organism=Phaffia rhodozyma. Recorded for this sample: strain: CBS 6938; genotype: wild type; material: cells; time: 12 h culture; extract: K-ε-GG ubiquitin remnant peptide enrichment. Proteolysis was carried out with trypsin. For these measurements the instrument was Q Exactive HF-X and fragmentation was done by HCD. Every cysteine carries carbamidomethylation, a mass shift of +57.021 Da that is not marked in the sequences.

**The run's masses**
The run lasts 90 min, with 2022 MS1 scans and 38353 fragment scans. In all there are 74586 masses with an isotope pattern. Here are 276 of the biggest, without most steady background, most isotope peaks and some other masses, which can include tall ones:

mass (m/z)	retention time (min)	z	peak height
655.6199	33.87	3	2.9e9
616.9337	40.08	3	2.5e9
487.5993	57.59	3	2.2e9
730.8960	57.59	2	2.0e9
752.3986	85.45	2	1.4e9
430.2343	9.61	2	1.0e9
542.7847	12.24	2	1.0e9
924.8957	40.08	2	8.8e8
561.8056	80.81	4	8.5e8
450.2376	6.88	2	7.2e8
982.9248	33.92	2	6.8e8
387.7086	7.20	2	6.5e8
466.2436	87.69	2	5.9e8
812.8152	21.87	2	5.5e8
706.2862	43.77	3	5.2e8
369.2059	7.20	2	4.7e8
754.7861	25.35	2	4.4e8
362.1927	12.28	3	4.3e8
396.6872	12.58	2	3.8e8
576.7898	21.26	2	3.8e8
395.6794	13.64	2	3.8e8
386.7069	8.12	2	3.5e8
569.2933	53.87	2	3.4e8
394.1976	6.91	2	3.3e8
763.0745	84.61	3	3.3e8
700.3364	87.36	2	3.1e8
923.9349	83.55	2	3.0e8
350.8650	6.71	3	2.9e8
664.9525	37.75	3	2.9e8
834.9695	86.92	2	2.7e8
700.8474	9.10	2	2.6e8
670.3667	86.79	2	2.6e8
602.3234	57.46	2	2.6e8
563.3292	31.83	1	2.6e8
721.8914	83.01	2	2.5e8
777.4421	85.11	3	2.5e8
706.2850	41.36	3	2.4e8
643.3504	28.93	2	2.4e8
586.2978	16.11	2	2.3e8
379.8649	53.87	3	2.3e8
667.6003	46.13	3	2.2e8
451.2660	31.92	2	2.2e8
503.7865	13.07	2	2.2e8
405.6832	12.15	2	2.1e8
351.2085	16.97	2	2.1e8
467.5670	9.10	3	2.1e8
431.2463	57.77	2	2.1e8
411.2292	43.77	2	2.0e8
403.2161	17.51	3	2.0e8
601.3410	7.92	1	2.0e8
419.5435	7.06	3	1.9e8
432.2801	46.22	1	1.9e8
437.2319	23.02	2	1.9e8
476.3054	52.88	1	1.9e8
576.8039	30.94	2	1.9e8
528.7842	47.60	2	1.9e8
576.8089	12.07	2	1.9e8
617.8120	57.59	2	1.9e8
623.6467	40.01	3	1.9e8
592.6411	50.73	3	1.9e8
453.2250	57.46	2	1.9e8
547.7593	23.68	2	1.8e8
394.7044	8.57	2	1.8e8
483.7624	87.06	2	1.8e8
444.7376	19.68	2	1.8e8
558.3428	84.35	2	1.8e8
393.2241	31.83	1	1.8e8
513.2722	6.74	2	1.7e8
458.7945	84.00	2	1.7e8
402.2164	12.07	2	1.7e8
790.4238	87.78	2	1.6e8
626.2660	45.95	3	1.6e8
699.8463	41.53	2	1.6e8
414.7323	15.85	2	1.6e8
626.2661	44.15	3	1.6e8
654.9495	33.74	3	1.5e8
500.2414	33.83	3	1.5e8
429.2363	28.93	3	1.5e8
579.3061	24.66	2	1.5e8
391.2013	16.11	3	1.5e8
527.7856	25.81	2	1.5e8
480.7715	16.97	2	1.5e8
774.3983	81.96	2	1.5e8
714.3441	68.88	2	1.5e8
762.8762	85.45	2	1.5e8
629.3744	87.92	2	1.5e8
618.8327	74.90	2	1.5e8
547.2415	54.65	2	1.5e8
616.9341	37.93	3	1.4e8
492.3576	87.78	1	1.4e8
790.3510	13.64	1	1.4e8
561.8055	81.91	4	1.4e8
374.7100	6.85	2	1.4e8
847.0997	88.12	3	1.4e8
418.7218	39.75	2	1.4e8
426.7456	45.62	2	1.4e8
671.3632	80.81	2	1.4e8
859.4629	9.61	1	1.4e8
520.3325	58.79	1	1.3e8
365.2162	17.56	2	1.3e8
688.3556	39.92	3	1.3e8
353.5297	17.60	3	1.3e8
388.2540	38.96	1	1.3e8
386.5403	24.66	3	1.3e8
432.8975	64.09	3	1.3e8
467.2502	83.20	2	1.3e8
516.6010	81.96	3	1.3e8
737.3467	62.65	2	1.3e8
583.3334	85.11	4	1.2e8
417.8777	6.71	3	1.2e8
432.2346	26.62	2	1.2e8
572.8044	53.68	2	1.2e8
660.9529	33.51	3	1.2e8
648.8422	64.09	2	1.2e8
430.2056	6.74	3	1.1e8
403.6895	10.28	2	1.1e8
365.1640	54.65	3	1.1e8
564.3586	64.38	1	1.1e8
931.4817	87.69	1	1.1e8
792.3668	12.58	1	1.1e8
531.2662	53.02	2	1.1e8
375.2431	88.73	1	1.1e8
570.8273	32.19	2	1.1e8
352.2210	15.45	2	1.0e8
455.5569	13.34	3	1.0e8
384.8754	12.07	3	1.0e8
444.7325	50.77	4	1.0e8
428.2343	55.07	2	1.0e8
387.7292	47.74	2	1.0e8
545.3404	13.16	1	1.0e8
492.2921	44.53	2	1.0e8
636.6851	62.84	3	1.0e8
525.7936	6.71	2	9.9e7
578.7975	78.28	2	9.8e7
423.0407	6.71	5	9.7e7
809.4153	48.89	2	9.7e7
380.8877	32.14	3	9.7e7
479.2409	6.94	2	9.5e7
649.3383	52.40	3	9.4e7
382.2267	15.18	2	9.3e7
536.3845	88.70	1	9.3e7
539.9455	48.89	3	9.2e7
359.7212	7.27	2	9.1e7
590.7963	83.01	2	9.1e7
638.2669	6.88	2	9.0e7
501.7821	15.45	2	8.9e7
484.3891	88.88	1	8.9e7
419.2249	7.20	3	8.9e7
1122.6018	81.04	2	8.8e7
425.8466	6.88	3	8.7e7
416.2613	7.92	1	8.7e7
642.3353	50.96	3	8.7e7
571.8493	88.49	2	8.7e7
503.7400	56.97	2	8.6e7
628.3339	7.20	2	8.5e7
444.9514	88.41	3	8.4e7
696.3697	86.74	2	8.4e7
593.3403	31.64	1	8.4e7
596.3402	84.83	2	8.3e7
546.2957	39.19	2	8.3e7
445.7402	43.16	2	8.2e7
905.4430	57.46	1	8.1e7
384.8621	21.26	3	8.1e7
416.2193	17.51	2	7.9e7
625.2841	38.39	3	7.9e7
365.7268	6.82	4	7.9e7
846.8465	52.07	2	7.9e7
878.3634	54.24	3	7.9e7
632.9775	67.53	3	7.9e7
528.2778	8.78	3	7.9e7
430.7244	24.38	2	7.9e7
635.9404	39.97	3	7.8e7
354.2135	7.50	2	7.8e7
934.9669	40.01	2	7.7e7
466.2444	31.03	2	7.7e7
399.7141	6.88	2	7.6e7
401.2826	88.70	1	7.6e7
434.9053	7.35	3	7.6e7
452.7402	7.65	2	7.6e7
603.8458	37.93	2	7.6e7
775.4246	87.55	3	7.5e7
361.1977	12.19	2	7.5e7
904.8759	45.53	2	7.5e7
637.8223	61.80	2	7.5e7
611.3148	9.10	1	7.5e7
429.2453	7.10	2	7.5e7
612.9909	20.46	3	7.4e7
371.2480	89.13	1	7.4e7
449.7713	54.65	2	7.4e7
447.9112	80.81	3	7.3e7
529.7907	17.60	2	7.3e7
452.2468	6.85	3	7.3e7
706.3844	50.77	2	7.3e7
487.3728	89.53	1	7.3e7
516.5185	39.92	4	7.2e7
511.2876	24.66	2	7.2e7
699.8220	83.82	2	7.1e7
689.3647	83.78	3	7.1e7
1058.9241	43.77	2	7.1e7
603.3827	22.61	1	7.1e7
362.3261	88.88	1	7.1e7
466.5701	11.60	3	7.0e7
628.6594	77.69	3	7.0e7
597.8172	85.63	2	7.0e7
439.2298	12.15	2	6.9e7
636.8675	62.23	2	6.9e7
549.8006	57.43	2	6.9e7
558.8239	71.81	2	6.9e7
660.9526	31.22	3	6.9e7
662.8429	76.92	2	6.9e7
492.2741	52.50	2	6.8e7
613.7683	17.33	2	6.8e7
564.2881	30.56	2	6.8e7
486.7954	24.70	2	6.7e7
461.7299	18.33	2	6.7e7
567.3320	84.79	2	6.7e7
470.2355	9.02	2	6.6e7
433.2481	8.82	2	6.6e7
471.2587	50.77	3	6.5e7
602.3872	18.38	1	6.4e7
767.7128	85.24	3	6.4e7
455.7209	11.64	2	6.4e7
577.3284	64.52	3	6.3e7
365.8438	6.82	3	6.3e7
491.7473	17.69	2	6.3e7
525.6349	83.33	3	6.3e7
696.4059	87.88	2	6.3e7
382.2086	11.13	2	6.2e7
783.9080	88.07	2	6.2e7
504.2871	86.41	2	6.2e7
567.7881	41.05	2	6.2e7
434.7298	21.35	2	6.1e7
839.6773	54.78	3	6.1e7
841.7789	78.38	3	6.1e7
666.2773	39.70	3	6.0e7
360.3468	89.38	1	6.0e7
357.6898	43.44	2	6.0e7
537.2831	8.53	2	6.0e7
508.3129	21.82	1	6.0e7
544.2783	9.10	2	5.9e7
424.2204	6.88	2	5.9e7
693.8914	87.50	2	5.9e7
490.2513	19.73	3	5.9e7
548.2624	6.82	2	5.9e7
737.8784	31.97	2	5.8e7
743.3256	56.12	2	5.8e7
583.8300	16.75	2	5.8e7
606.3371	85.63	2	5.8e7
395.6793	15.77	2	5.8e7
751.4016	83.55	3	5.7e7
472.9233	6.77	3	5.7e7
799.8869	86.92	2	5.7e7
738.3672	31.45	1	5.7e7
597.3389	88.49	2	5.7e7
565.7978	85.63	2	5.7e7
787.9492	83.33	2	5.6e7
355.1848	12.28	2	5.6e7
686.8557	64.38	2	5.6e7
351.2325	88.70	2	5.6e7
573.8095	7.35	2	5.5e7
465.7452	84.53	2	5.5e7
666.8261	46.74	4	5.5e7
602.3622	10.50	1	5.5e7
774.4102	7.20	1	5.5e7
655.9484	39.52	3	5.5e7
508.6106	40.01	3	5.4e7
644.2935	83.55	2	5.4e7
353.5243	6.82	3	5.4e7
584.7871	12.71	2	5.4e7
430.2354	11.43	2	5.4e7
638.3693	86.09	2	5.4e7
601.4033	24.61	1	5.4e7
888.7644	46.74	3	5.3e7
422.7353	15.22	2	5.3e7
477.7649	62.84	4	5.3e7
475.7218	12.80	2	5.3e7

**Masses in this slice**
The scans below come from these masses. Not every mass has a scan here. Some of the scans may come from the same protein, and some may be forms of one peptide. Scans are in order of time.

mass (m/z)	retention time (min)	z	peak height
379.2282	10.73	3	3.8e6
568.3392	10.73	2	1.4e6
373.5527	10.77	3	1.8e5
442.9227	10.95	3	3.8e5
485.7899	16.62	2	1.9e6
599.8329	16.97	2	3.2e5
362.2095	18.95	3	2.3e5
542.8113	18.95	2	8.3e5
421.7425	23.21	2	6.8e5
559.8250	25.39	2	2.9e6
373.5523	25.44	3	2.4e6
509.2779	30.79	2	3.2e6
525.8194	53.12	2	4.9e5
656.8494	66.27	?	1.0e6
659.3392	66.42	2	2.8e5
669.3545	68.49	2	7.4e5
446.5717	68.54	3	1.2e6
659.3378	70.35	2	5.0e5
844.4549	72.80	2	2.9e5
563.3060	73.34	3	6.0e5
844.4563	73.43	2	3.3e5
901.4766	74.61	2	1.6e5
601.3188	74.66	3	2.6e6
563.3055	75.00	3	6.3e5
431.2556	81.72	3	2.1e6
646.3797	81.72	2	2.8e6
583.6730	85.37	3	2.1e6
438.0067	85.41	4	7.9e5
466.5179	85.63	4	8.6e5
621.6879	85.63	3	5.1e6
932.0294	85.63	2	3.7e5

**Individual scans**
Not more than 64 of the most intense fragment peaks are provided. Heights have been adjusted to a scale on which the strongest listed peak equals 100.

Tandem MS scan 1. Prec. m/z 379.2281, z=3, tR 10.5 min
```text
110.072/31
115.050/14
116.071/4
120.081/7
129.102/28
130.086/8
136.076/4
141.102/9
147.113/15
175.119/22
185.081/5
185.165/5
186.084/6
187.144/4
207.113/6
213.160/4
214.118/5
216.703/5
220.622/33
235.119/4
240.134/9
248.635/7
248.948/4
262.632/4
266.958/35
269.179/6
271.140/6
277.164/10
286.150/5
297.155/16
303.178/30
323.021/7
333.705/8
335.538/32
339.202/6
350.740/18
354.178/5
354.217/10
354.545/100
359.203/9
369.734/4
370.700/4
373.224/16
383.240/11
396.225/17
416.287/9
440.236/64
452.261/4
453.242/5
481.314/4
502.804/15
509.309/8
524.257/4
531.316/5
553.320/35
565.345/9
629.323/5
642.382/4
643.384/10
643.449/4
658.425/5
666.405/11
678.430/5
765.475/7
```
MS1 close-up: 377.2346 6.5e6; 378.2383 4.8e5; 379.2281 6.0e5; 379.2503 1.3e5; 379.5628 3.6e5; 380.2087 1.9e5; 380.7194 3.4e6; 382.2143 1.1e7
Identified fragments:
175.12 → y1 +R
303.18 → y2 +Q
440.24 → y3 +H
220.62 → y3^2
553.32 → y4 +L
277.16 → y4^2
666.41 → y5 +I
333.71 → y5^2
765.48 → y6 +V
383.24 → y6^2
286.15 → y2-NH3
354.18 → b2-NH3
452.26 → b3-H2O
453.24 → b3-NH3
565.35 → b4-H2O
678.43 → b5-H2O
373.22 → precursor-H2O^3
110.07 → imm H
Putative peptide: QK[GG]VILHQR, probability 99%

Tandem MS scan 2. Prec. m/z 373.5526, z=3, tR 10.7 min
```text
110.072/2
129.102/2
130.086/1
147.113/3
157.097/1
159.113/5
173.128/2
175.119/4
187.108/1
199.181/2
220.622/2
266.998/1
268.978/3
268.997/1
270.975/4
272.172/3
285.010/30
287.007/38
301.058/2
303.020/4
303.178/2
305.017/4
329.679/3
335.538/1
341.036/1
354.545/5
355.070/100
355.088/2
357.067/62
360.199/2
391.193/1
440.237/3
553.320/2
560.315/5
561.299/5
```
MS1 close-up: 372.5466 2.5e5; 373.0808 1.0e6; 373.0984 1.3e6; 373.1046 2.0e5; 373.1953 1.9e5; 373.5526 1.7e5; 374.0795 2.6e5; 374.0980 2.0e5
Compared with scan 1, this peptide measures about 17.03 Da lighter. Recurring here: scan 1's y1, y2, y3, y3^2 and y4.
Identified fragments:
175.12 → y1 +R
303.18 → y2 +Q
440.24 → y3 +H
220.62 → y3^2
553.32 → y4 +L
110.07 → imm H
Putative peptide: [Gln->pyro-Glu]-QK[GG]VILHQR, probability 90%

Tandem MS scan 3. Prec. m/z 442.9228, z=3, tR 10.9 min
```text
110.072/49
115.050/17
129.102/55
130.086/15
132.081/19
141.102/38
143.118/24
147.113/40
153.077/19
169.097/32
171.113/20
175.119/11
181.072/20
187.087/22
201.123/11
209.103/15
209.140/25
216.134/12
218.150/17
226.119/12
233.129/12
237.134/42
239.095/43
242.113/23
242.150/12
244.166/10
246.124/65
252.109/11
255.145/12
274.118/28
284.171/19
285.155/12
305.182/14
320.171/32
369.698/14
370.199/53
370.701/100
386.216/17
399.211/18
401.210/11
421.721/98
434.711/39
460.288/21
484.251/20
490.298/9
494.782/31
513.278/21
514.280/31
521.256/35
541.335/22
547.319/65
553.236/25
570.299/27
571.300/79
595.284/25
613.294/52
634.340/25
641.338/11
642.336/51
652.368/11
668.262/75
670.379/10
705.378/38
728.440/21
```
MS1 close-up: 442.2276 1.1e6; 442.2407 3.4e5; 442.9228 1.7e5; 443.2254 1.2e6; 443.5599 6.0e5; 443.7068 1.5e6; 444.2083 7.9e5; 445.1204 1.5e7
Identified fragments:
147.11 → y1 +K
728.44 → y6
494.78 → y8^2 +PY
171.11 → b2 +VA
129.10 → y1-H2O
130.09 → y1-NH3
143.12 → a2
Putative peptide: VAPAPYPKGGK[GG]K, probability 65% / VAPAPYPK[GG]GGKK, probability 25%
Same sequence; the site is what is uncertain.

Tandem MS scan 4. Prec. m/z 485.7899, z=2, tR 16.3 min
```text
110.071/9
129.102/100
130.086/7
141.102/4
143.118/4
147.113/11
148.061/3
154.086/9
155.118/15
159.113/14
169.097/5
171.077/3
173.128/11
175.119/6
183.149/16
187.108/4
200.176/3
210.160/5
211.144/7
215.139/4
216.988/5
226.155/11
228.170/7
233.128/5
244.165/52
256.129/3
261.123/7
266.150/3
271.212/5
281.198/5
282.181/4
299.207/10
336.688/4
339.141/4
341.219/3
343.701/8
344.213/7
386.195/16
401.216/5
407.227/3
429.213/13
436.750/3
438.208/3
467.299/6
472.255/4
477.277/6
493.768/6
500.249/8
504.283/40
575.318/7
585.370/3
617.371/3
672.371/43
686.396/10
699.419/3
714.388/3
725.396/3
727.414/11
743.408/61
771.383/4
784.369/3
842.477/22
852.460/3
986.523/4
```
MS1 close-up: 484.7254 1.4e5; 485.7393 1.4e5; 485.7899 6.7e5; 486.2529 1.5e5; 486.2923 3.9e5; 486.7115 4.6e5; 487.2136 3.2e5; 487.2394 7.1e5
Identified fragments:
147.11 → y1 +K
244.17 → y2 +P
407.23 → y3 +Y
504.28 → y4 +P
575.32 → y5 +A
672.37 → y6 +P
336.69 → y6^2
743.41 → y7 +A
842.48 → y8 +V
228.17 → b2 +KV
299.21 → b3 +A
467.30 → b5 +PA
727.41 → b7 +PY
129.10 → y1-H2O
130.09 → y1-NH3
226.16 → y2-H2O
210.16 → b2-H2O
211.14 → b2-NH3
281.20 → b3-H2O
282.18 → b3-NH3
200.18 → a2
271.21 → a3
699.42 → a7
477.28 → precursor-NH3^2
141.10 → internal-AP-CO
169.10 → internal-AP
233.13 → internal-PY-CO
261.12 → internal-PY
266.15 → internal-PAP
429.21 → internal-PAPY
Putative peptide: KVAPAPYPK, probability 99%

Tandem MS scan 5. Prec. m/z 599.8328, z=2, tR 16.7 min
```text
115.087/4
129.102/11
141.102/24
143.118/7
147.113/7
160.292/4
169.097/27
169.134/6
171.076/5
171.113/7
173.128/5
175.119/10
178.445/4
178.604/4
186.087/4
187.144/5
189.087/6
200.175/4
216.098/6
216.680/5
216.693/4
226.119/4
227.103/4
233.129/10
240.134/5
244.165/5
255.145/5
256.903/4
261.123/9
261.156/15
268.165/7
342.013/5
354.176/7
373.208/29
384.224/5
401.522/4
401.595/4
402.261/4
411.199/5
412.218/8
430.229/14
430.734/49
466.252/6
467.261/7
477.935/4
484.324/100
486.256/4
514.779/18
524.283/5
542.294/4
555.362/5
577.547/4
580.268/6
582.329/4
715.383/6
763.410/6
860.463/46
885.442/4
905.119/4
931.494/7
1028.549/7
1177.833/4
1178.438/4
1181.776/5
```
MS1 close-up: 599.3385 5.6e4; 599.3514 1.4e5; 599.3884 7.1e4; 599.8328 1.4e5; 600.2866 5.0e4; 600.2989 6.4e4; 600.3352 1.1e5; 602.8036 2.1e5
Identified fragments:
147.11 → y1 +K
261.16 → y3 +GG
763.41 → y6 +YPK[GG]
860.46 → y7 +P
430.73 → y7^2
931.49 → y8 +A
466.25 → y8^2
1028.55 → y9 +P
514.78 → y9^2
171.11 → b2 +VA
268.17 → b3 +P
129.10 → y1-H2O
143.12 → a2
240.13 → internal-APA
Putative peptide: VAPAPYPK[GG]GGK, probability 98%

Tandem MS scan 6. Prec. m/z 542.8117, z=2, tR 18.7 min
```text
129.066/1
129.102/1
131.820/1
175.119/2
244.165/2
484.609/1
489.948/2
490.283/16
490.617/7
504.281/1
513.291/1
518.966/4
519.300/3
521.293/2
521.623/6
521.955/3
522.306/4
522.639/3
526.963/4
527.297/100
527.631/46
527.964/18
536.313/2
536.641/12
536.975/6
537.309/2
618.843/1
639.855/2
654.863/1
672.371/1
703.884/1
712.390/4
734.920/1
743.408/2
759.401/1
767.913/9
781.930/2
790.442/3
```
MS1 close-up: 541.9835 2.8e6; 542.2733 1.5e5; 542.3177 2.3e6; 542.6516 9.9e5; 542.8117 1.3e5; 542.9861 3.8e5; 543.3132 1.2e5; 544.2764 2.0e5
Compared with scan 4, the neutral mass is about 114.04 Da heavier. The peaks in common include that scan's y2, y4, y6 and y7.
Identified fragments:
244.17 → y2 +PK
504.28 → y4 +PY
672.37 → y6 +PA
743.41 → y7 +A
129.10 → y1-H2O
Putative peptide: K[GG]VAPAPYPK, probability 90%

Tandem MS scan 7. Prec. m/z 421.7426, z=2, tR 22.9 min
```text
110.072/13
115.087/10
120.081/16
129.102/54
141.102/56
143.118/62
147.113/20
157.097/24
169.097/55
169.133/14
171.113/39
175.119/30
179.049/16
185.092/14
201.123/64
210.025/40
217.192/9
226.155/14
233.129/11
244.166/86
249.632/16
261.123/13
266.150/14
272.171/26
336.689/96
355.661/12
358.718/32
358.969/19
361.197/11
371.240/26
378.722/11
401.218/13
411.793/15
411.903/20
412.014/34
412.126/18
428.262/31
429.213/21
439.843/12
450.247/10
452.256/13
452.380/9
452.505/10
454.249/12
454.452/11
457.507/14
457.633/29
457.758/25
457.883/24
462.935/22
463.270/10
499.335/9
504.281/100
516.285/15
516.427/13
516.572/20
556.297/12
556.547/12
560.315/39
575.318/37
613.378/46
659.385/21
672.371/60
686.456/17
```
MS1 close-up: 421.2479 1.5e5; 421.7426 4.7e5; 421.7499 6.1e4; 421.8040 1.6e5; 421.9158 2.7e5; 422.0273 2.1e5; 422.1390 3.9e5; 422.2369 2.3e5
Against scan 4, the neutral mass is about 128.09 Da lighter. Shared peaks include that scan's y1, y2, y4, y5, y6 and y6^2. Shifted by that mass: that scan's b3 to 171.11 (b2 here).
Identified fragments:
147.11 → y1 +K
244.17 → y2 +P
504.28 → y4 +PY
575.32 → y5 +A
672.37 → y6 +P
336.69 → y6^2
171.11 → b2 +VA
129.10 → y1-H2O
226.16 → y2-H2O
143.12 → a2
266.15 → internal-PAP
429.21 → internal-PAPY
Putative peptide: VAPAPYPK, probability 99%

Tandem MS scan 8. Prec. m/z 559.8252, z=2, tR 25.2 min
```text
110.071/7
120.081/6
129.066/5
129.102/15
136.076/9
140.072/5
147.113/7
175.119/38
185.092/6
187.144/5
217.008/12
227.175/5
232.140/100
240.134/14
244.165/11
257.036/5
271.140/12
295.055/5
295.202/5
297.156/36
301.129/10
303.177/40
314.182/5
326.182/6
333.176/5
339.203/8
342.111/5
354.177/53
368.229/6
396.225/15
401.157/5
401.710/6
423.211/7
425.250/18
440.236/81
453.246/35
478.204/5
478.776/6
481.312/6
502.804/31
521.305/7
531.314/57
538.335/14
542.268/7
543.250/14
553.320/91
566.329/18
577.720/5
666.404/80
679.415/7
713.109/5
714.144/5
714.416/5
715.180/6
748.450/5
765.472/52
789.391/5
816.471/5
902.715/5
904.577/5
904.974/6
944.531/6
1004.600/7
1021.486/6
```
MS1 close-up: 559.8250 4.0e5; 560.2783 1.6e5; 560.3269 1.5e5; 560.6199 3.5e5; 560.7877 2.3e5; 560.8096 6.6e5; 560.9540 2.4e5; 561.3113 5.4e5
Same neutral mass as scan 2, at another charge, but 14 min later. The peaks in common include that scan's y1, y2, y3 and y4.
Identified fragments:
175.12 → y1 +R
303.18 → y2 +Q
440.24 → y3 +H
553.32 → y4 +L
666.40 → y5 +I
765.47 → y6 +V
354.18 → b2 +[Gln->pyro-Glu]-QK[GG]
453.25 → b3 +V
566.33 → b4 +I
679.42 → b5 +L
816.47 → b6 +H
944.53 → b7 +Q
423.21 → y3-NH3
748.45 → y6-NH3
326.18 → a2
425.25 → a3
538.34 → a4
227.18 → internal-IL
110.07 → imm H
Putative peptide: [Gln->pyro-Glu]-QK[GG]VILHQR, probability 99%

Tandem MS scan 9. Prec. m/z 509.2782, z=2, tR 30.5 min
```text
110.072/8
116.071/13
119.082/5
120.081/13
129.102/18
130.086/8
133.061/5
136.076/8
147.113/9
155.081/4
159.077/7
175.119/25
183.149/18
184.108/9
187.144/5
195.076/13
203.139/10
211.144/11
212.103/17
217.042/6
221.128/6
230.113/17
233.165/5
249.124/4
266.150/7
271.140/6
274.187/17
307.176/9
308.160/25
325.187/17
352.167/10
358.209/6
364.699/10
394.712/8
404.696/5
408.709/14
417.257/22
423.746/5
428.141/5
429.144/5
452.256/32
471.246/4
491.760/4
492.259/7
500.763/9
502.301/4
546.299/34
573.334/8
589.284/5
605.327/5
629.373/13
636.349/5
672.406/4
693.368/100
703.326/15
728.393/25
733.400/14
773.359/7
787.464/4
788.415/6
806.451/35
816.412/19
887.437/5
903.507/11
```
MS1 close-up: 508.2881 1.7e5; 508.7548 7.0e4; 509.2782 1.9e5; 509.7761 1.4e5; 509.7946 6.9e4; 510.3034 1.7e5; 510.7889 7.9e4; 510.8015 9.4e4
Identified fragments:
175.12 → y1 +R
417.26 → y2 +K[GG]
546.30 → y3 +E
693.37 → y4 +F
806.45 → y5 +L
903.51 → y6 +P
452.26 → y6^2
212.10 → b2 +NP
325.19 → b3 +L
195.08 → b2-NH3
307.18 → b3-H2O
308.16 → b3-NH3
184.11 → a2
500.76 → precursor-NH3^2
183.15 → internal-PL-CO
211.14 → internal-PL
358.21 → internal-PLF
120.08 → imm F
Putative peptide: NPLFEK[GG]R, probability 99%

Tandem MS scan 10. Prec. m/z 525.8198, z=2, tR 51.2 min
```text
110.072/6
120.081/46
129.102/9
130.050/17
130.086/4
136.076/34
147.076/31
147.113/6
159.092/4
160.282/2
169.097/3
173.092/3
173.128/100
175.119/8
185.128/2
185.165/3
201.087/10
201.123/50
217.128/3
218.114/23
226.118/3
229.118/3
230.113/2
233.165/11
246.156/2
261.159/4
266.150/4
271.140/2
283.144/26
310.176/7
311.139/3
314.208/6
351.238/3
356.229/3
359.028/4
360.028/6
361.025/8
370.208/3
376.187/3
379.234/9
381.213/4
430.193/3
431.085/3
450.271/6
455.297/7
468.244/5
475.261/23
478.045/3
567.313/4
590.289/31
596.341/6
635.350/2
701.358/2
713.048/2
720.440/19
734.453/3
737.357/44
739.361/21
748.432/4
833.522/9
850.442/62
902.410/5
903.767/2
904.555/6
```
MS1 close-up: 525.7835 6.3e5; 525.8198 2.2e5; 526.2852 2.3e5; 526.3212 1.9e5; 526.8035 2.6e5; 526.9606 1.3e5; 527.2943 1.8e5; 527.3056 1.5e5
Identified fragments:
147.08 → y1 +Q
218.11 → y2 +A
596.34 → y6
356.23 → b2 +LK[GG]
455.30 → b3 +V
720.44 → b6 +PPA
833.52 → b7 +I
904.56 → b8 +A
130.05 → y1-NH3
201.09 → y2-NH3
Putative peptide: LK[GG]VPPAIAQ, probability 99%

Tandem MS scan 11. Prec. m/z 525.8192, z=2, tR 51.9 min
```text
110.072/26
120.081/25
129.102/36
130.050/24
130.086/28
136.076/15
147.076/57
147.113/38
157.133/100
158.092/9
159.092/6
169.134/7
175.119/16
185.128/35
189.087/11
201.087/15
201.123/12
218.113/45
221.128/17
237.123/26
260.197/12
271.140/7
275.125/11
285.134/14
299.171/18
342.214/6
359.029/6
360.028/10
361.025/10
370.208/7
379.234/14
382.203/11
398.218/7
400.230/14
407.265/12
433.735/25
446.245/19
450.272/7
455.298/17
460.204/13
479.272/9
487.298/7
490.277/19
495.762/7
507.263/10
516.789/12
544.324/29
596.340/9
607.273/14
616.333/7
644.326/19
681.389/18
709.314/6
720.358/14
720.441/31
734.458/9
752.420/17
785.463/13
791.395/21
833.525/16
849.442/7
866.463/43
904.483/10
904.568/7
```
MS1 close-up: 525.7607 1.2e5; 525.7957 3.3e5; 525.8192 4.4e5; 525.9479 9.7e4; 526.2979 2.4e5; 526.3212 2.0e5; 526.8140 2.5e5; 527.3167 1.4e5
The same precursor as scan 10. Shared peaks include that scan's b3, b6, b7, b8, y1, y2 and y6.
Identified fragments:
147.08 → y1 +Q
218.11 → y2 +A
596.34 → y6
455.30 → b3 +LK[GG]V
720.44 → b6 +PPA
833.53 → b7 +I
904.57 → b8 +A
130.05 → y1-NH3
201.09 → y2-NH3
Putative peptide: LK[GG]VPPAIAQ, probability 98%

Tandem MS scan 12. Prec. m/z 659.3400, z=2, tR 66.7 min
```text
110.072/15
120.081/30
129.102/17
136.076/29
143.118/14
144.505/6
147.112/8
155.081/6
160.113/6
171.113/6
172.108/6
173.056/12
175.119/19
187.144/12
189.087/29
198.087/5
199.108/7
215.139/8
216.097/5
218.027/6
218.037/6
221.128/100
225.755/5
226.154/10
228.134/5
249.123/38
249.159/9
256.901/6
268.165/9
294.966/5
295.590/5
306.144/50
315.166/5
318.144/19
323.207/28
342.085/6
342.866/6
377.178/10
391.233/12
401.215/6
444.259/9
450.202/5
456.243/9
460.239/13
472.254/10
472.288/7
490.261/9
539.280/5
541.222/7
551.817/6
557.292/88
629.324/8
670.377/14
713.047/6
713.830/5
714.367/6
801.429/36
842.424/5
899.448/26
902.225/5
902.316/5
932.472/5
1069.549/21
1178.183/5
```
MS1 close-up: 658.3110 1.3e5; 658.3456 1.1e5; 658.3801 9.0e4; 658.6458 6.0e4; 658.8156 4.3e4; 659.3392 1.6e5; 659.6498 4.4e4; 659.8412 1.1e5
Identified fragments:
460.24 → y4
557.29 → y5 +P
670.38 → y6 +L
842.42 → y8 +GD
899.45 → y9 +G
1069.55 → y11 +GI
249.12 → b2 +TF
306.14 → b3 +G
539.28 → y5-H2O
401.22 → b4-H2O
221.13 → a2
143.12 → internal-GI-CO
171.11 → internal-GI
173.06 → internal-GD
226.15 → internal-PK
228.13 → internal-GIG
323.21 → internal-PPK
120.08 → imm F
Putative peptide: TFGIGGDLPPKTD, probability 99%

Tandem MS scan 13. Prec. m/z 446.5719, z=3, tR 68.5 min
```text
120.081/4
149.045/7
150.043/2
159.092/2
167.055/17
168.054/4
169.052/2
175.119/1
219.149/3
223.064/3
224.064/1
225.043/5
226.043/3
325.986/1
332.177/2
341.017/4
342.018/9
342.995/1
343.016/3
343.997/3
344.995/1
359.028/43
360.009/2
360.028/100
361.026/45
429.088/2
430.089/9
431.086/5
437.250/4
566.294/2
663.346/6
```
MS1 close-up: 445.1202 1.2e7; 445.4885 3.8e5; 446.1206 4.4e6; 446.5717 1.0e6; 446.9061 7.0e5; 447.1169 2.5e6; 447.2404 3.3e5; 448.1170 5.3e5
Identified fragments:
175.12 → y1 +R
437.25 → y3 +YV
566.29 → y4 +E
663.35 → y5 +P
332.18 → y5^2
219.15 → a2
120.08 → imm F
159.09 → imm W
Putative peptide: FVK[GG]WPEYVR, probability 90%

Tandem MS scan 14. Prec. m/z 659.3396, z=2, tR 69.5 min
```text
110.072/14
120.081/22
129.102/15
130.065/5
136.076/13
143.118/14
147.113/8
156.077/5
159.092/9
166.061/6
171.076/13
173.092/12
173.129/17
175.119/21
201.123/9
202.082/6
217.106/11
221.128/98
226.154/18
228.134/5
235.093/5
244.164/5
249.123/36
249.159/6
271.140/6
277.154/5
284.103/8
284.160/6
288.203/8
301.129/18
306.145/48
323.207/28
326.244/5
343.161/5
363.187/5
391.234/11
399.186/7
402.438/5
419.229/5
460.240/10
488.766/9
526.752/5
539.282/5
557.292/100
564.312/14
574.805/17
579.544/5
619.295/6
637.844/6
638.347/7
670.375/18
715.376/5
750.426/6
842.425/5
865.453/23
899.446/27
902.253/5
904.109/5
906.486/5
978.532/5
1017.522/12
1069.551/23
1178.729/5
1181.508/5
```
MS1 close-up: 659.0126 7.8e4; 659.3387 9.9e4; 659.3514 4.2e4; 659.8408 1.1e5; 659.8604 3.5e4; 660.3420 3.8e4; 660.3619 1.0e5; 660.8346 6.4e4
The same precursor as scan 12, but 3 min later. The peaks in common include that scan's b2, b3, y4, y5, y6, y8, y9 and y11.
Identified fragments:
235.09 → y2 +TD
363.19 → y3 +K
460.24 → y4 +P
557.29 → y5 +P
670.38 → y6 +L
842.43 → y8 +GD
899.45 → y9 +G
1069.55 → y11 +GI
249.12 → b2 +TF
306.15 → b3 +G
419.23 → b4 +I
539.28 → y5-H2O
221.13 → a2
391.23 → a4
226.15 → internal-PK
228.13 → internal-GIG
323.21 → internal-PPK
343.16 → internal-IGGD
120.08 → imm F
Putative peptide: TFGIGGDLPPKTD, probability 99%

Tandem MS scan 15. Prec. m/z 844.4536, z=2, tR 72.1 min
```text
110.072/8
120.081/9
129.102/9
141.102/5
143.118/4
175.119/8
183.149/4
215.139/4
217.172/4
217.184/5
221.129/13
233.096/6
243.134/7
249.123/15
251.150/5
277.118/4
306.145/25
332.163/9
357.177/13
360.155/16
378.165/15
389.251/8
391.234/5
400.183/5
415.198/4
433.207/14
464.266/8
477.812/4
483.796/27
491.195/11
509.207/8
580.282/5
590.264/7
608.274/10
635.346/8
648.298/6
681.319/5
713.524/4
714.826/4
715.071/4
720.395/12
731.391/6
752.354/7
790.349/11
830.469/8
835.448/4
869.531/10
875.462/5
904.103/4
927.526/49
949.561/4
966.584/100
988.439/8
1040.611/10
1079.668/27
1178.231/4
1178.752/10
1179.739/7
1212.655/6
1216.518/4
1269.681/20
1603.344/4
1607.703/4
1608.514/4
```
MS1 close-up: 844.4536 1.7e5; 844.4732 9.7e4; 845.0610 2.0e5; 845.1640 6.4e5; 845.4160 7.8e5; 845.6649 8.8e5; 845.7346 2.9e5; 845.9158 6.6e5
Compared with scan 12, the neutral mass is about 370.23 Da heavier. The peaks in common include that scan's b2 and b3. Moved by the same mass: that scan's y4 to 830.47 (y7 here), y5 to 927.53 (y8 here), y6 to 1040.61 (y9 here), y8 to 1212.66 (y11 here), y9 to 1269.68 (y12 here).
Identified fragments:
175.12 → y1 +R
389.25 → y3 +LT
830.47 → y7
927.53 → y8 +P
464.27 → y8^2
1040.61 → y9 +L
1212.66 → y11 +GD
1269.68 → y12 +G
635.35 → y12^2
720.40 → y14^2 +GI
249.12 → b2 +TF
306.15 → b3 +G
648.30 → b7
221.13 → a2
835.45 → precursor-H2O^2
120.08 → imm F
Putative peptide: TFGIGGDLPPKTDLTR, probability 99%

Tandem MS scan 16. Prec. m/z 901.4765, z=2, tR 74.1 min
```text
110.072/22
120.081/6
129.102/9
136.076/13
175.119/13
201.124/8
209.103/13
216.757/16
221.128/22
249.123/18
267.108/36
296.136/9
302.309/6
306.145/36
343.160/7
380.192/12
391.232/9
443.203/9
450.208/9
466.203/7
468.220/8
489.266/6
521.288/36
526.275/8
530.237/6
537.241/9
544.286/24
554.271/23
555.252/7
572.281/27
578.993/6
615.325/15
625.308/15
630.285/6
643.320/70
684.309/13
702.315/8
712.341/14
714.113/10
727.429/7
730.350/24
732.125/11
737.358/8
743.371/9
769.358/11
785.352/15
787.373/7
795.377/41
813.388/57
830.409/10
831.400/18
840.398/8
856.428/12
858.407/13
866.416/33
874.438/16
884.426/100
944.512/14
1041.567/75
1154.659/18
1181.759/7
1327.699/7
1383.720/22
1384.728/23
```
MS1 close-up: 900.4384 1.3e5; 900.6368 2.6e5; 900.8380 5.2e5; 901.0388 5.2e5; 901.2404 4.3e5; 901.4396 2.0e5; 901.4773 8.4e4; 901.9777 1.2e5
Relative to scan 15, the neutral mass is about 114.05 Da heavier. The peaks in common include scan 15's b2, b3 and y1. Shifted by that mass, divided by the ion's charge: scan 15's y7 to 944.51, y8 to 1041.57, y8^2 to 521.29, y9 to 1154.66, y12 to 1383.72.
Identified fragments:
175.12 → y1 +R
944.51 → y7
1041.57 → y8 +P
521.29 → y8^2
1154.66 → y9 +L
1383.72 → y12 +GGD
249.12 → b2 +TF
306.15 → b3 +G
630.29 → b7-H2O
743.37 → b8-H2O
221.13 → a2
343.16 → internal-IGGD
120.08 → imm F
1384.73 → y12+i
Putative peptide: TFGIGGDLPPK[GG]TDLTR, probability 90%

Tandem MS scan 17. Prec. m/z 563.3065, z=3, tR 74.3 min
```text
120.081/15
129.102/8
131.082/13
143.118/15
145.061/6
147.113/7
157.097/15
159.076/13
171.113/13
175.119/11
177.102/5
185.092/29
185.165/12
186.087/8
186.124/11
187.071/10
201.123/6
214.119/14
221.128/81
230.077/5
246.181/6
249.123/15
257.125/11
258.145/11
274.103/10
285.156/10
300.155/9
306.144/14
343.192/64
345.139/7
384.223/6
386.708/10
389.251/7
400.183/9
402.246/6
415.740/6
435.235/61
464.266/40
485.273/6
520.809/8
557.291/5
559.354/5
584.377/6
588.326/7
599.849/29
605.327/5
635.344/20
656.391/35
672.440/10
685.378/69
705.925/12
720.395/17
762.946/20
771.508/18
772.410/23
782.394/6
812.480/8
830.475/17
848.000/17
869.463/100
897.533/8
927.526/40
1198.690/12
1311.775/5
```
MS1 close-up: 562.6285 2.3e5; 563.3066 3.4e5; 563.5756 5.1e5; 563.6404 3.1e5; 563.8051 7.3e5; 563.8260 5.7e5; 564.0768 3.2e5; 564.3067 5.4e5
Same neutral mass as scan 15, at another charge, but 2 min later. Shared peaks include that scan's b3, y1, y3, y7, y8, y8^2, y12^2 and y14^2.
Identified fragments:
175.12 → y1 +R
389.25 → y3 +LT
605.33 → y5 +TD
830.48 → y7 +PK
415.74 → y7^2
927.53 → y8 +P
464.27 → y8^2
520.81 → y9^2 +L
635.34 → y12^2 +GGD
720.40 → y14^2 +GI
249.12 → b2 +TF
306.14 → b3 +G
186.12 → y3-H2O^2
221.13 → a2
230.08 → internal-GGD
285.16 → internal-GIGG
120.08 → imm F
Putative peptide: TFGIGGDLPPKTDLTR, probability 99%
Further peaks fit a co-eluting peptide: SGLPSPWQVR (2+, m/z 563.81): b2 145.06, b3 258.15, y3 402.25, y4 588.33, y5 685.38, y6 772.41, y7 869.46

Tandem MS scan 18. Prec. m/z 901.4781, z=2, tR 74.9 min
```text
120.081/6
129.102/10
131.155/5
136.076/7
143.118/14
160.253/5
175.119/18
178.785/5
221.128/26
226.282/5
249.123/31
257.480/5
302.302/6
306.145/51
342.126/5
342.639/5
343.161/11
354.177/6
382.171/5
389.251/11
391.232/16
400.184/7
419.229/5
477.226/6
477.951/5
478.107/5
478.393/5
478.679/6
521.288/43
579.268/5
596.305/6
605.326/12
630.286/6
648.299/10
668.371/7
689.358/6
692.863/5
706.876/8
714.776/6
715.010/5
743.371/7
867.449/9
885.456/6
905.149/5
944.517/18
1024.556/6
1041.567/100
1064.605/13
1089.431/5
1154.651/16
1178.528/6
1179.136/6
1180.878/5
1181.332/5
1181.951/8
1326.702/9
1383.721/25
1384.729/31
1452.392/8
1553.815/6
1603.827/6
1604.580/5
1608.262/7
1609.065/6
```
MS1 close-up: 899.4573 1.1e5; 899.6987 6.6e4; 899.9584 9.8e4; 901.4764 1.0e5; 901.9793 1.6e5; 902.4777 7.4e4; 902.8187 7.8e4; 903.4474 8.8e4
The same precursor as scan 16. Recurring here: that scan's b2, b3, y1, y7, y8, y8^2, y9 and y12.
Identified fragments:
175.12 → y1 +R
389.25 → y3 +LT
605.33 → y5 +TD
944.52 → y7 +PK[GG]
1041.57 → y8 +P
521.29 → y8^2
1154.65 → y9 +L
1326.70 → y11 +GD
1383.72 → y12 +G
1553.82 → y14 +GI
249.12 → b2 +TF
306.15 → b3 +G
419.23 → b4 +I
648.30 → b7 +GGD
630.29 → b7-H2O
743.37 → b8-H2O
221.13 → a2
391.23 → a4
343.16 → internal-IGGD
120.08 → imm F
1384.73 → y12+i
Putative peptide: TFGIGGDLPPK[GG]TDLTR, probability 99%

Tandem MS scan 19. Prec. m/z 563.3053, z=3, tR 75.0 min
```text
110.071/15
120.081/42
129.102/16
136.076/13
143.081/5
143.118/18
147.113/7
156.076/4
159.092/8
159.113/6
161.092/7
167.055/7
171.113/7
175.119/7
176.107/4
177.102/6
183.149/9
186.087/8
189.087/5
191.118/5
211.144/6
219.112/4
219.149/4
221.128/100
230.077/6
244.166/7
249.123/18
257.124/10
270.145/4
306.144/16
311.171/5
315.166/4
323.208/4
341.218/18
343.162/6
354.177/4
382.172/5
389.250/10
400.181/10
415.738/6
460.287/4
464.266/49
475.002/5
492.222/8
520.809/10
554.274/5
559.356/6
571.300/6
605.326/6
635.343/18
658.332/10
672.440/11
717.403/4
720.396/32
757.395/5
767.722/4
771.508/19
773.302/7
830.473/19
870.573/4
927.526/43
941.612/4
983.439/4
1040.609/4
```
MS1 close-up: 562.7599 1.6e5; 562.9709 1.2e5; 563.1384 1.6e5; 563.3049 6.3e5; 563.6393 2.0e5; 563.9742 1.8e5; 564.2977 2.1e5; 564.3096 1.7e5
The same neutral mass as scan 15, in a different charge state, but 3 min later. The peaks in common include that scan's y1, y3, y7, y8, y8^2, y9, y12^2 and y14^2.
Identified fragments:
175.12 → y1 +R
389.25 → y3 +LT
605.33 → y5 +TD
830.47 → y7 +PK
415.74 → y7^2
927.53 → y8 +P
464.27 → y8^2
1040.61 → y9 +L
520.81 → y9^2
635.34 → y12^2 +GGD
720.40 → y14^2 +GI
249.12 → b2 +TF
306.14 → b3 +G
757.40 → b15^2
221.13 → a2
143.12 → internal-GI-CO
171.11 → internal-GI
183.15 → internal-LP-CO
211.14 → internal-LP
230.08 → internal-GGD
323.21 → internal-PPK
343.16 → internal-IGGD
120.08 → imm F
Putative peptide: TFGIGGDLPPKTDLTR, probability 99%
Further peaks fit a co-eluting peptide: ANAVVLVATIR (2+, m/z 563.85): b2 186.09, b3 257.12, y4 460.29, y5 559.36, y6 672.44, y7 771.51, y8 870.57, y9 941.61

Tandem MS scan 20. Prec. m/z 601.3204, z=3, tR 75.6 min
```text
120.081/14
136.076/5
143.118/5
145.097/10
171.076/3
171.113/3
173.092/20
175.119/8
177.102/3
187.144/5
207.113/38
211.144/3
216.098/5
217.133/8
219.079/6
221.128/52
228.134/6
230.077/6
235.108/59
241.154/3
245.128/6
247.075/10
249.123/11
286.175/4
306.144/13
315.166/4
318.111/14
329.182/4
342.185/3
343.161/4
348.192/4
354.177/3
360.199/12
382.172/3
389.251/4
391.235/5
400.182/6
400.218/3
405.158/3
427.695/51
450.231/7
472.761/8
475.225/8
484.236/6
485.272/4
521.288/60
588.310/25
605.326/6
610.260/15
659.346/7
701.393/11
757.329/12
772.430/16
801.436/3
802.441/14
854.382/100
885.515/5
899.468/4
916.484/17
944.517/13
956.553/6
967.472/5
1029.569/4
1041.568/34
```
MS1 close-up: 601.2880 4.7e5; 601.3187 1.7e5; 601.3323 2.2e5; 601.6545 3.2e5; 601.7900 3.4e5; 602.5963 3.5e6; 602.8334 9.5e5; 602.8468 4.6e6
Same neutral mass as scan 16, at another charge, but 2 min later. Shared peaks include scan 16's b2, b3, y1, y7, y8 and y8^2.
Identified fragments:
175.12 → y1 +R
389.25 → y3 +LT
605.33 → y5 +TD
944.52 → y7 +PK[GG]
472.76 → y7^2
1041.57 → y8 +P
521.29 → y8^2
249.12 → b2 +TF
306.14 → b3 +G
221.13 → a2
228.13 → internal-GIG
230.08 → internal-GGD
343.16 → internal-IGGD
120.08 → imm F
Putative peptide: TFGIGGDLPPK[GG]TDLTR, probability 90%

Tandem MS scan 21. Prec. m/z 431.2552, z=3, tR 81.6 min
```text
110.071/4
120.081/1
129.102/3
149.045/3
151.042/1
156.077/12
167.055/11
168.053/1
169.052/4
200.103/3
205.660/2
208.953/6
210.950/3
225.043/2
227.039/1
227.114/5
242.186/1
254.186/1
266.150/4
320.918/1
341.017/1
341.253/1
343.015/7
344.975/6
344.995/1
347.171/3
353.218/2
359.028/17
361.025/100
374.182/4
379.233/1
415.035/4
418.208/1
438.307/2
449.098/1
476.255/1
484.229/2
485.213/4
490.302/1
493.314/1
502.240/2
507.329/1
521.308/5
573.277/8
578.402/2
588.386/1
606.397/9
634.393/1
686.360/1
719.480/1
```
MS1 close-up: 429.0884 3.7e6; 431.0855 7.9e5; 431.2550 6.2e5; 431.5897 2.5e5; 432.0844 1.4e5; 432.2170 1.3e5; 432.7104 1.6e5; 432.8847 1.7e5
Identified fragments:
156.08 → y1 +H
227.11 → y2 +A
374.18 → y3 +F
502.24 → y4 +Q
573.28 → y5 +A
686.36 → y6 +I
476.26 → y9^2 +PPA
242.19 → b2 +LK
341.25 → b3 +V
438.31 → b4 +P
606.40 → b6 +PA
719.48 → b7 +I
484.23 → y4-H2O
485.21 → y4-NH3
588.39 → b6-H2O
578.40 → a6
266.15 → internal-PPA
347.17 → internal-AQF
353.22 → internal-PAIA
379.23 → internal-PPAI
418.21 → internal-AQFA
110.07 → imm H
120.08 → imm F
Putative peptide: LKVPPAIAQFAH, probability 99%

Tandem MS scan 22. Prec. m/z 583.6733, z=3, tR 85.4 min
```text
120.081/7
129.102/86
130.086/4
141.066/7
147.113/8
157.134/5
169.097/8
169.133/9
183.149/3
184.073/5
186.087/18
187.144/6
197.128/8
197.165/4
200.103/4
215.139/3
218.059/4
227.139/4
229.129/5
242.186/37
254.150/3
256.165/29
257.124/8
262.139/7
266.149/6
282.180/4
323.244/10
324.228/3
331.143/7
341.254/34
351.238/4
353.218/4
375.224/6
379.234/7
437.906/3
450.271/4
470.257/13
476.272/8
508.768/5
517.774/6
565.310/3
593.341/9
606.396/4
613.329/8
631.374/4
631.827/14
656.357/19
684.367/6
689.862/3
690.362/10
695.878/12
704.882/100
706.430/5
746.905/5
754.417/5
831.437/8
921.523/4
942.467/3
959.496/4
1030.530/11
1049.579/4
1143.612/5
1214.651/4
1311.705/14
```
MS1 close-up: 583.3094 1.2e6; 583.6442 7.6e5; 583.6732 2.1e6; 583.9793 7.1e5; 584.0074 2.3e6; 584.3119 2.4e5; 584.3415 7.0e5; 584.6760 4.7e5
Relative to scan 21, this peptide measures about 457.25 Da heavier. The peaks in common include that scan's b2, b3 and b6. Moved by the same mass: scan 21's y1 to 613.33 (y5 here), y2 to 684.37 (y6 here), y3 to 831.44 (y7 here), y4 to 959.50 (y8 here), y5 to 1030.53 (y9 here).
Identified fragments:
147.11 → y1 +K
262.14 → y2 +D
375.22 → y3 +L
476.27 → y4 +T
613.33 → y5 +H
684.37 → y6 +A
831.44 → y7 +F
959.50 → y8 +Q
1030.53 → y9 +A
1143.61 → y10 +I
1214.65 → y11 +A
1311.71 → y12 +P
656.36 → y12^2
704.88 → y13^2 +P
470.26 → y13^3
754.42 → y14^2 +V
242.19 → b2 +LK
341.25 → b3 +V
606.40 → b6 +PPA
129.10 → y1-H2O
130.09 → y1-NH3
942.47 → y8-NH3
695.88 → y13-H2O^2
323.24 → b3-H2O
324.23 → b3-NH3
351.24 → b7-H2O^2
169.10 → internal-PA
169.13 → internal-VP-CO
187.14 → internal-TL-CO
197.13 → internal-VP
200.10 → internal-AQ
215.14 → internal-TL
256.17 → internal-AIA
266.15 → internal-PPA
282.18 → internal-PAI
353.22 → internal-PAIA
379.23 → internal-PPAI
450.27 → internal-PPAIA
120.08 → imm F
Putative peptide: LKVPPAIAQFAHTLDK, probability 99%

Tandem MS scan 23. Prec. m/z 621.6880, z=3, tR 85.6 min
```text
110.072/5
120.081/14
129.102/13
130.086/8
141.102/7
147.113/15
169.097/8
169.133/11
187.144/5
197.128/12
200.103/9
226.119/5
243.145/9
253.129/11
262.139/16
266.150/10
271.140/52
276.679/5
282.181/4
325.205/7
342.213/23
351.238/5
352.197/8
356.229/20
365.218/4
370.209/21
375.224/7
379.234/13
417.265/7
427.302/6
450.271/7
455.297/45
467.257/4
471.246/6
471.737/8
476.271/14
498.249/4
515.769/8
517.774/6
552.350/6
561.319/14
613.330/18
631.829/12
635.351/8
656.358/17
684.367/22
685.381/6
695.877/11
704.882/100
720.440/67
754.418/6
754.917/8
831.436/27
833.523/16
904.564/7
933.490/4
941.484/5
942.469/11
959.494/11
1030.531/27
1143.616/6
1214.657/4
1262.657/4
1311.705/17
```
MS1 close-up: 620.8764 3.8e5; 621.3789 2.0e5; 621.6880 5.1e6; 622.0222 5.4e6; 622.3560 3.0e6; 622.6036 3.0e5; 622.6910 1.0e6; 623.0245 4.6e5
Compared with scan 22, the neutral mass is about 114.04 Da heavier. The peaks in common include scan 22's y8, y9, y10, y11, y12, y12^2, y13^2 and y14^2. Shifted by that mass: that scan's b2 to 356.23, b3 to 455.30, b6 to 720.44.
Identified fragments:
147.11 → y1 +K
262.14 → y2 +D
375.22 → y3 +L
476.27 → y4 +T
613.33 → y5 +H
684.37 → y6 +A
831.44 → y7 +F
959.49 → y8 +Q
1030.53 → y9 +A
515.77 → y9^2
1143.62 → y10 +I
1214.66 → y11 +A
1311.71 → y12 +P
656.36 → y12^2
704.88 → y13^2 +P
754.42 → y14^2 +V
356.23 → b2 +LK[GG]
455.30 → b3 +V
552.35 → b4 +P
276.68 → b4^2
325.21 → b5^2 +P
720.44 → b6 +A
833.52 → b7 +I
417.27 → b7^2
904.56 → b8 +A
129.10 → y1-H2O
130.09 → y1-NH3
941.48 → y8-H2O
942.47 → y8-NH3
471.25 → y8-H2O^2
471.74 → y8-NH3^2
695.88 → y13-H2O^2
427.30 → a3
141.10 → internal-PA-CO
169.10 → internal-PA
169.13 → internal-VP-CO
197.13 → internal-VP
200.10 → internal-AQ
266.15 → internal-PPA
282.18 → internal-PAI
342.21 → internal-K[GG]V
352.20 → internal-HTL
365.22 → internal-VPPA
379.23 → internal-PPAI
450.27 → internal-PPAIA
110.07 → imm H
120.08 → imm F
754.92 → y14^2+i
Putative peptide: LK[GG]VPPAIAQFAHTLDK, probability 98%

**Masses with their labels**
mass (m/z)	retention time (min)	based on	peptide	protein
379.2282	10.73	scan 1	QK[GG]VILHQR	60S ribosomal protein L8 (A0A0F7SPL4)
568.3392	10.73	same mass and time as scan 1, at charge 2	QK[GG]VILHQR	60S ribosomal protein L8 (A0A0F7SPL4)
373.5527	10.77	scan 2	[Gln->pyro-Glu]-QK[GG]VILHQR	60S ribosomal protein L8 (A0A0F7SPL4)
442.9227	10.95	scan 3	VAPAPYPKGGK[GG]K (site uncertain)	60S ribosomal protein L8 (A0A0F7SPL4)
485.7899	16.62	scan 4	KVAPAPYPK	60S ribosomal protein L8 (A0A0F7SPL4)
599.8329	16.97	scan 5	VAPAPYPK[GG]GGK	60S ribosomal protein L8 (A0A0F7SPL4)
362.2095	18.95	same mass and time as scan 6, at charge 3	K[GG]VAPAPYPK	60S ribosomal protein L8 (A0A0F7SPL4)
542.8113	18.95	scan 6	K[GG]VAPAPYPK	60S ribosomal protein L8 (A0A0F7SPL4)
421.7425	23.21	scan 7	VAPAPYPK	60S ribosomal protein L8 (A0A0F7SPL4)
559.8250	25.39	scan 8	[Gln->pyro-Glu]-QK[GG]VILHQR	60S ribosomal protein L8 (A0A0F7SPL4)
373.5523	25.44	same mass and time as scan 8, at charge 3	[Gln->pyro-Glu]-QK[GG]VILHQR	60S ribosomal protein L8 (A0A0F7SPL4)
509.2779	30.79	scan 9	NPLFEK[GG]R	60S ribosomal protein L8 (A0A0F7SPL4)
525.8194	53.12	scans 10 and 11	LK[GG]VPPAIAQ	60S ribosomal protein L8 (A0A0F7SPL4)
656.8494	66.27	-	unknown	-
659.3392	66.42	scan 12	TFGIGGDLPPKTD	60S ribosomal protein L8 (A0A0F7SPL4)
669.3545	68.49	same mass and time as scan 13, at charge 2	FVK[GG]WPEYVR	60S ribosomal protein L8 (A0A0F7SPL4)
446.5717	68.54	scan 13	FVK[GG]WPEYVR	60S ribosomal protein L8 (A0A0F7SPL4)
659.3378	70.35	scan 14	TFGIGGDLPPKTD	60S ribosomal protein L8 (A0A0F7SPL4)
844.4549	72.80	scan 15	TFGIGGDLPPKTDLTR	60S ribosomal protein L8 (A0A0F7SPL4)
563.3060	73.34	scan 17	TFGIGGDLPPKTDLTR	60S ribosomal protein L8 (A0A0F7SPL4)
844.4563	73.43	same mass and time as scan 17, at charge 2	TFGIGGDLPPKTDLTR	60S ribosomal protein L8 (A0A0F7SPL4)
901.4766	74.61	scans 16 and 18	TFGIGGDLPPK[GG]TDLTR	60S ribosomal protein L8 (A0A0F7SPL4)
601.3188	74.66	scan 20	TFGIGGDLPPK[GG]TDLTR	60S ribosomal protein L8 (A0A0F7SPL4)
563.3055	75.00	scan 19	TFGIGGDLPPKTDLTR	60S ribosomal protein L8 (A0A0F7SPL4)
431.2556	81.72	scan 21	LKVPPAIAQFAH	60S ribosomal protein L8 (A0A0F7SPL4)
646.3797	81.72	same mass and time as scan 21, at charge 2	LKVPPAIAQFAH	60S ribosomal protein L8 (A0A0F7SPL4)
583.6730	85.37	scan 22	LKVPPAIAQFAHTLDK	60S ribosomal protein L8 (A0A0F7SPL4)
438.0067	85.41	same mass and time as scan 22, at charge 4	LKVPPAIAQFAHTLDK	60S ribosomal protein L8 (A0A0F7SPL4)
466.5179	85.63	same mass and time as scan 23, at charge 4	LK[GG]VPPAIAQFAHTLDK	60S ribosomal protein L8 (A0A0F7SPL4)
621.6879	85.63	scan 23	LK[GG]VPPAIAQFAHTLDK	60S ribosomal protein L8 (A0A0F7SPL4)
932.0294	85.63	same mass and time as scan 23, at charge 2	LK[GG]VPPAIAQFAHTLDK	60S ribosomal protein L8 (A0A0F7SPL4)

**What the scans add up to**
- Scans 1, 2, 3, 4, 5, 6, 7, 8, 9, 10, 11, 12, 13, 14, 15, 16, 17, 18, 19, 20, 21, 22 and 23: 12 peptides of 60S ribosomal protein L8 (A0A0F7SPL4, Phaffia rhodozyma). These scans cover residues 10-22, 26-32, 35-59 and 63-86 of its 267 residues.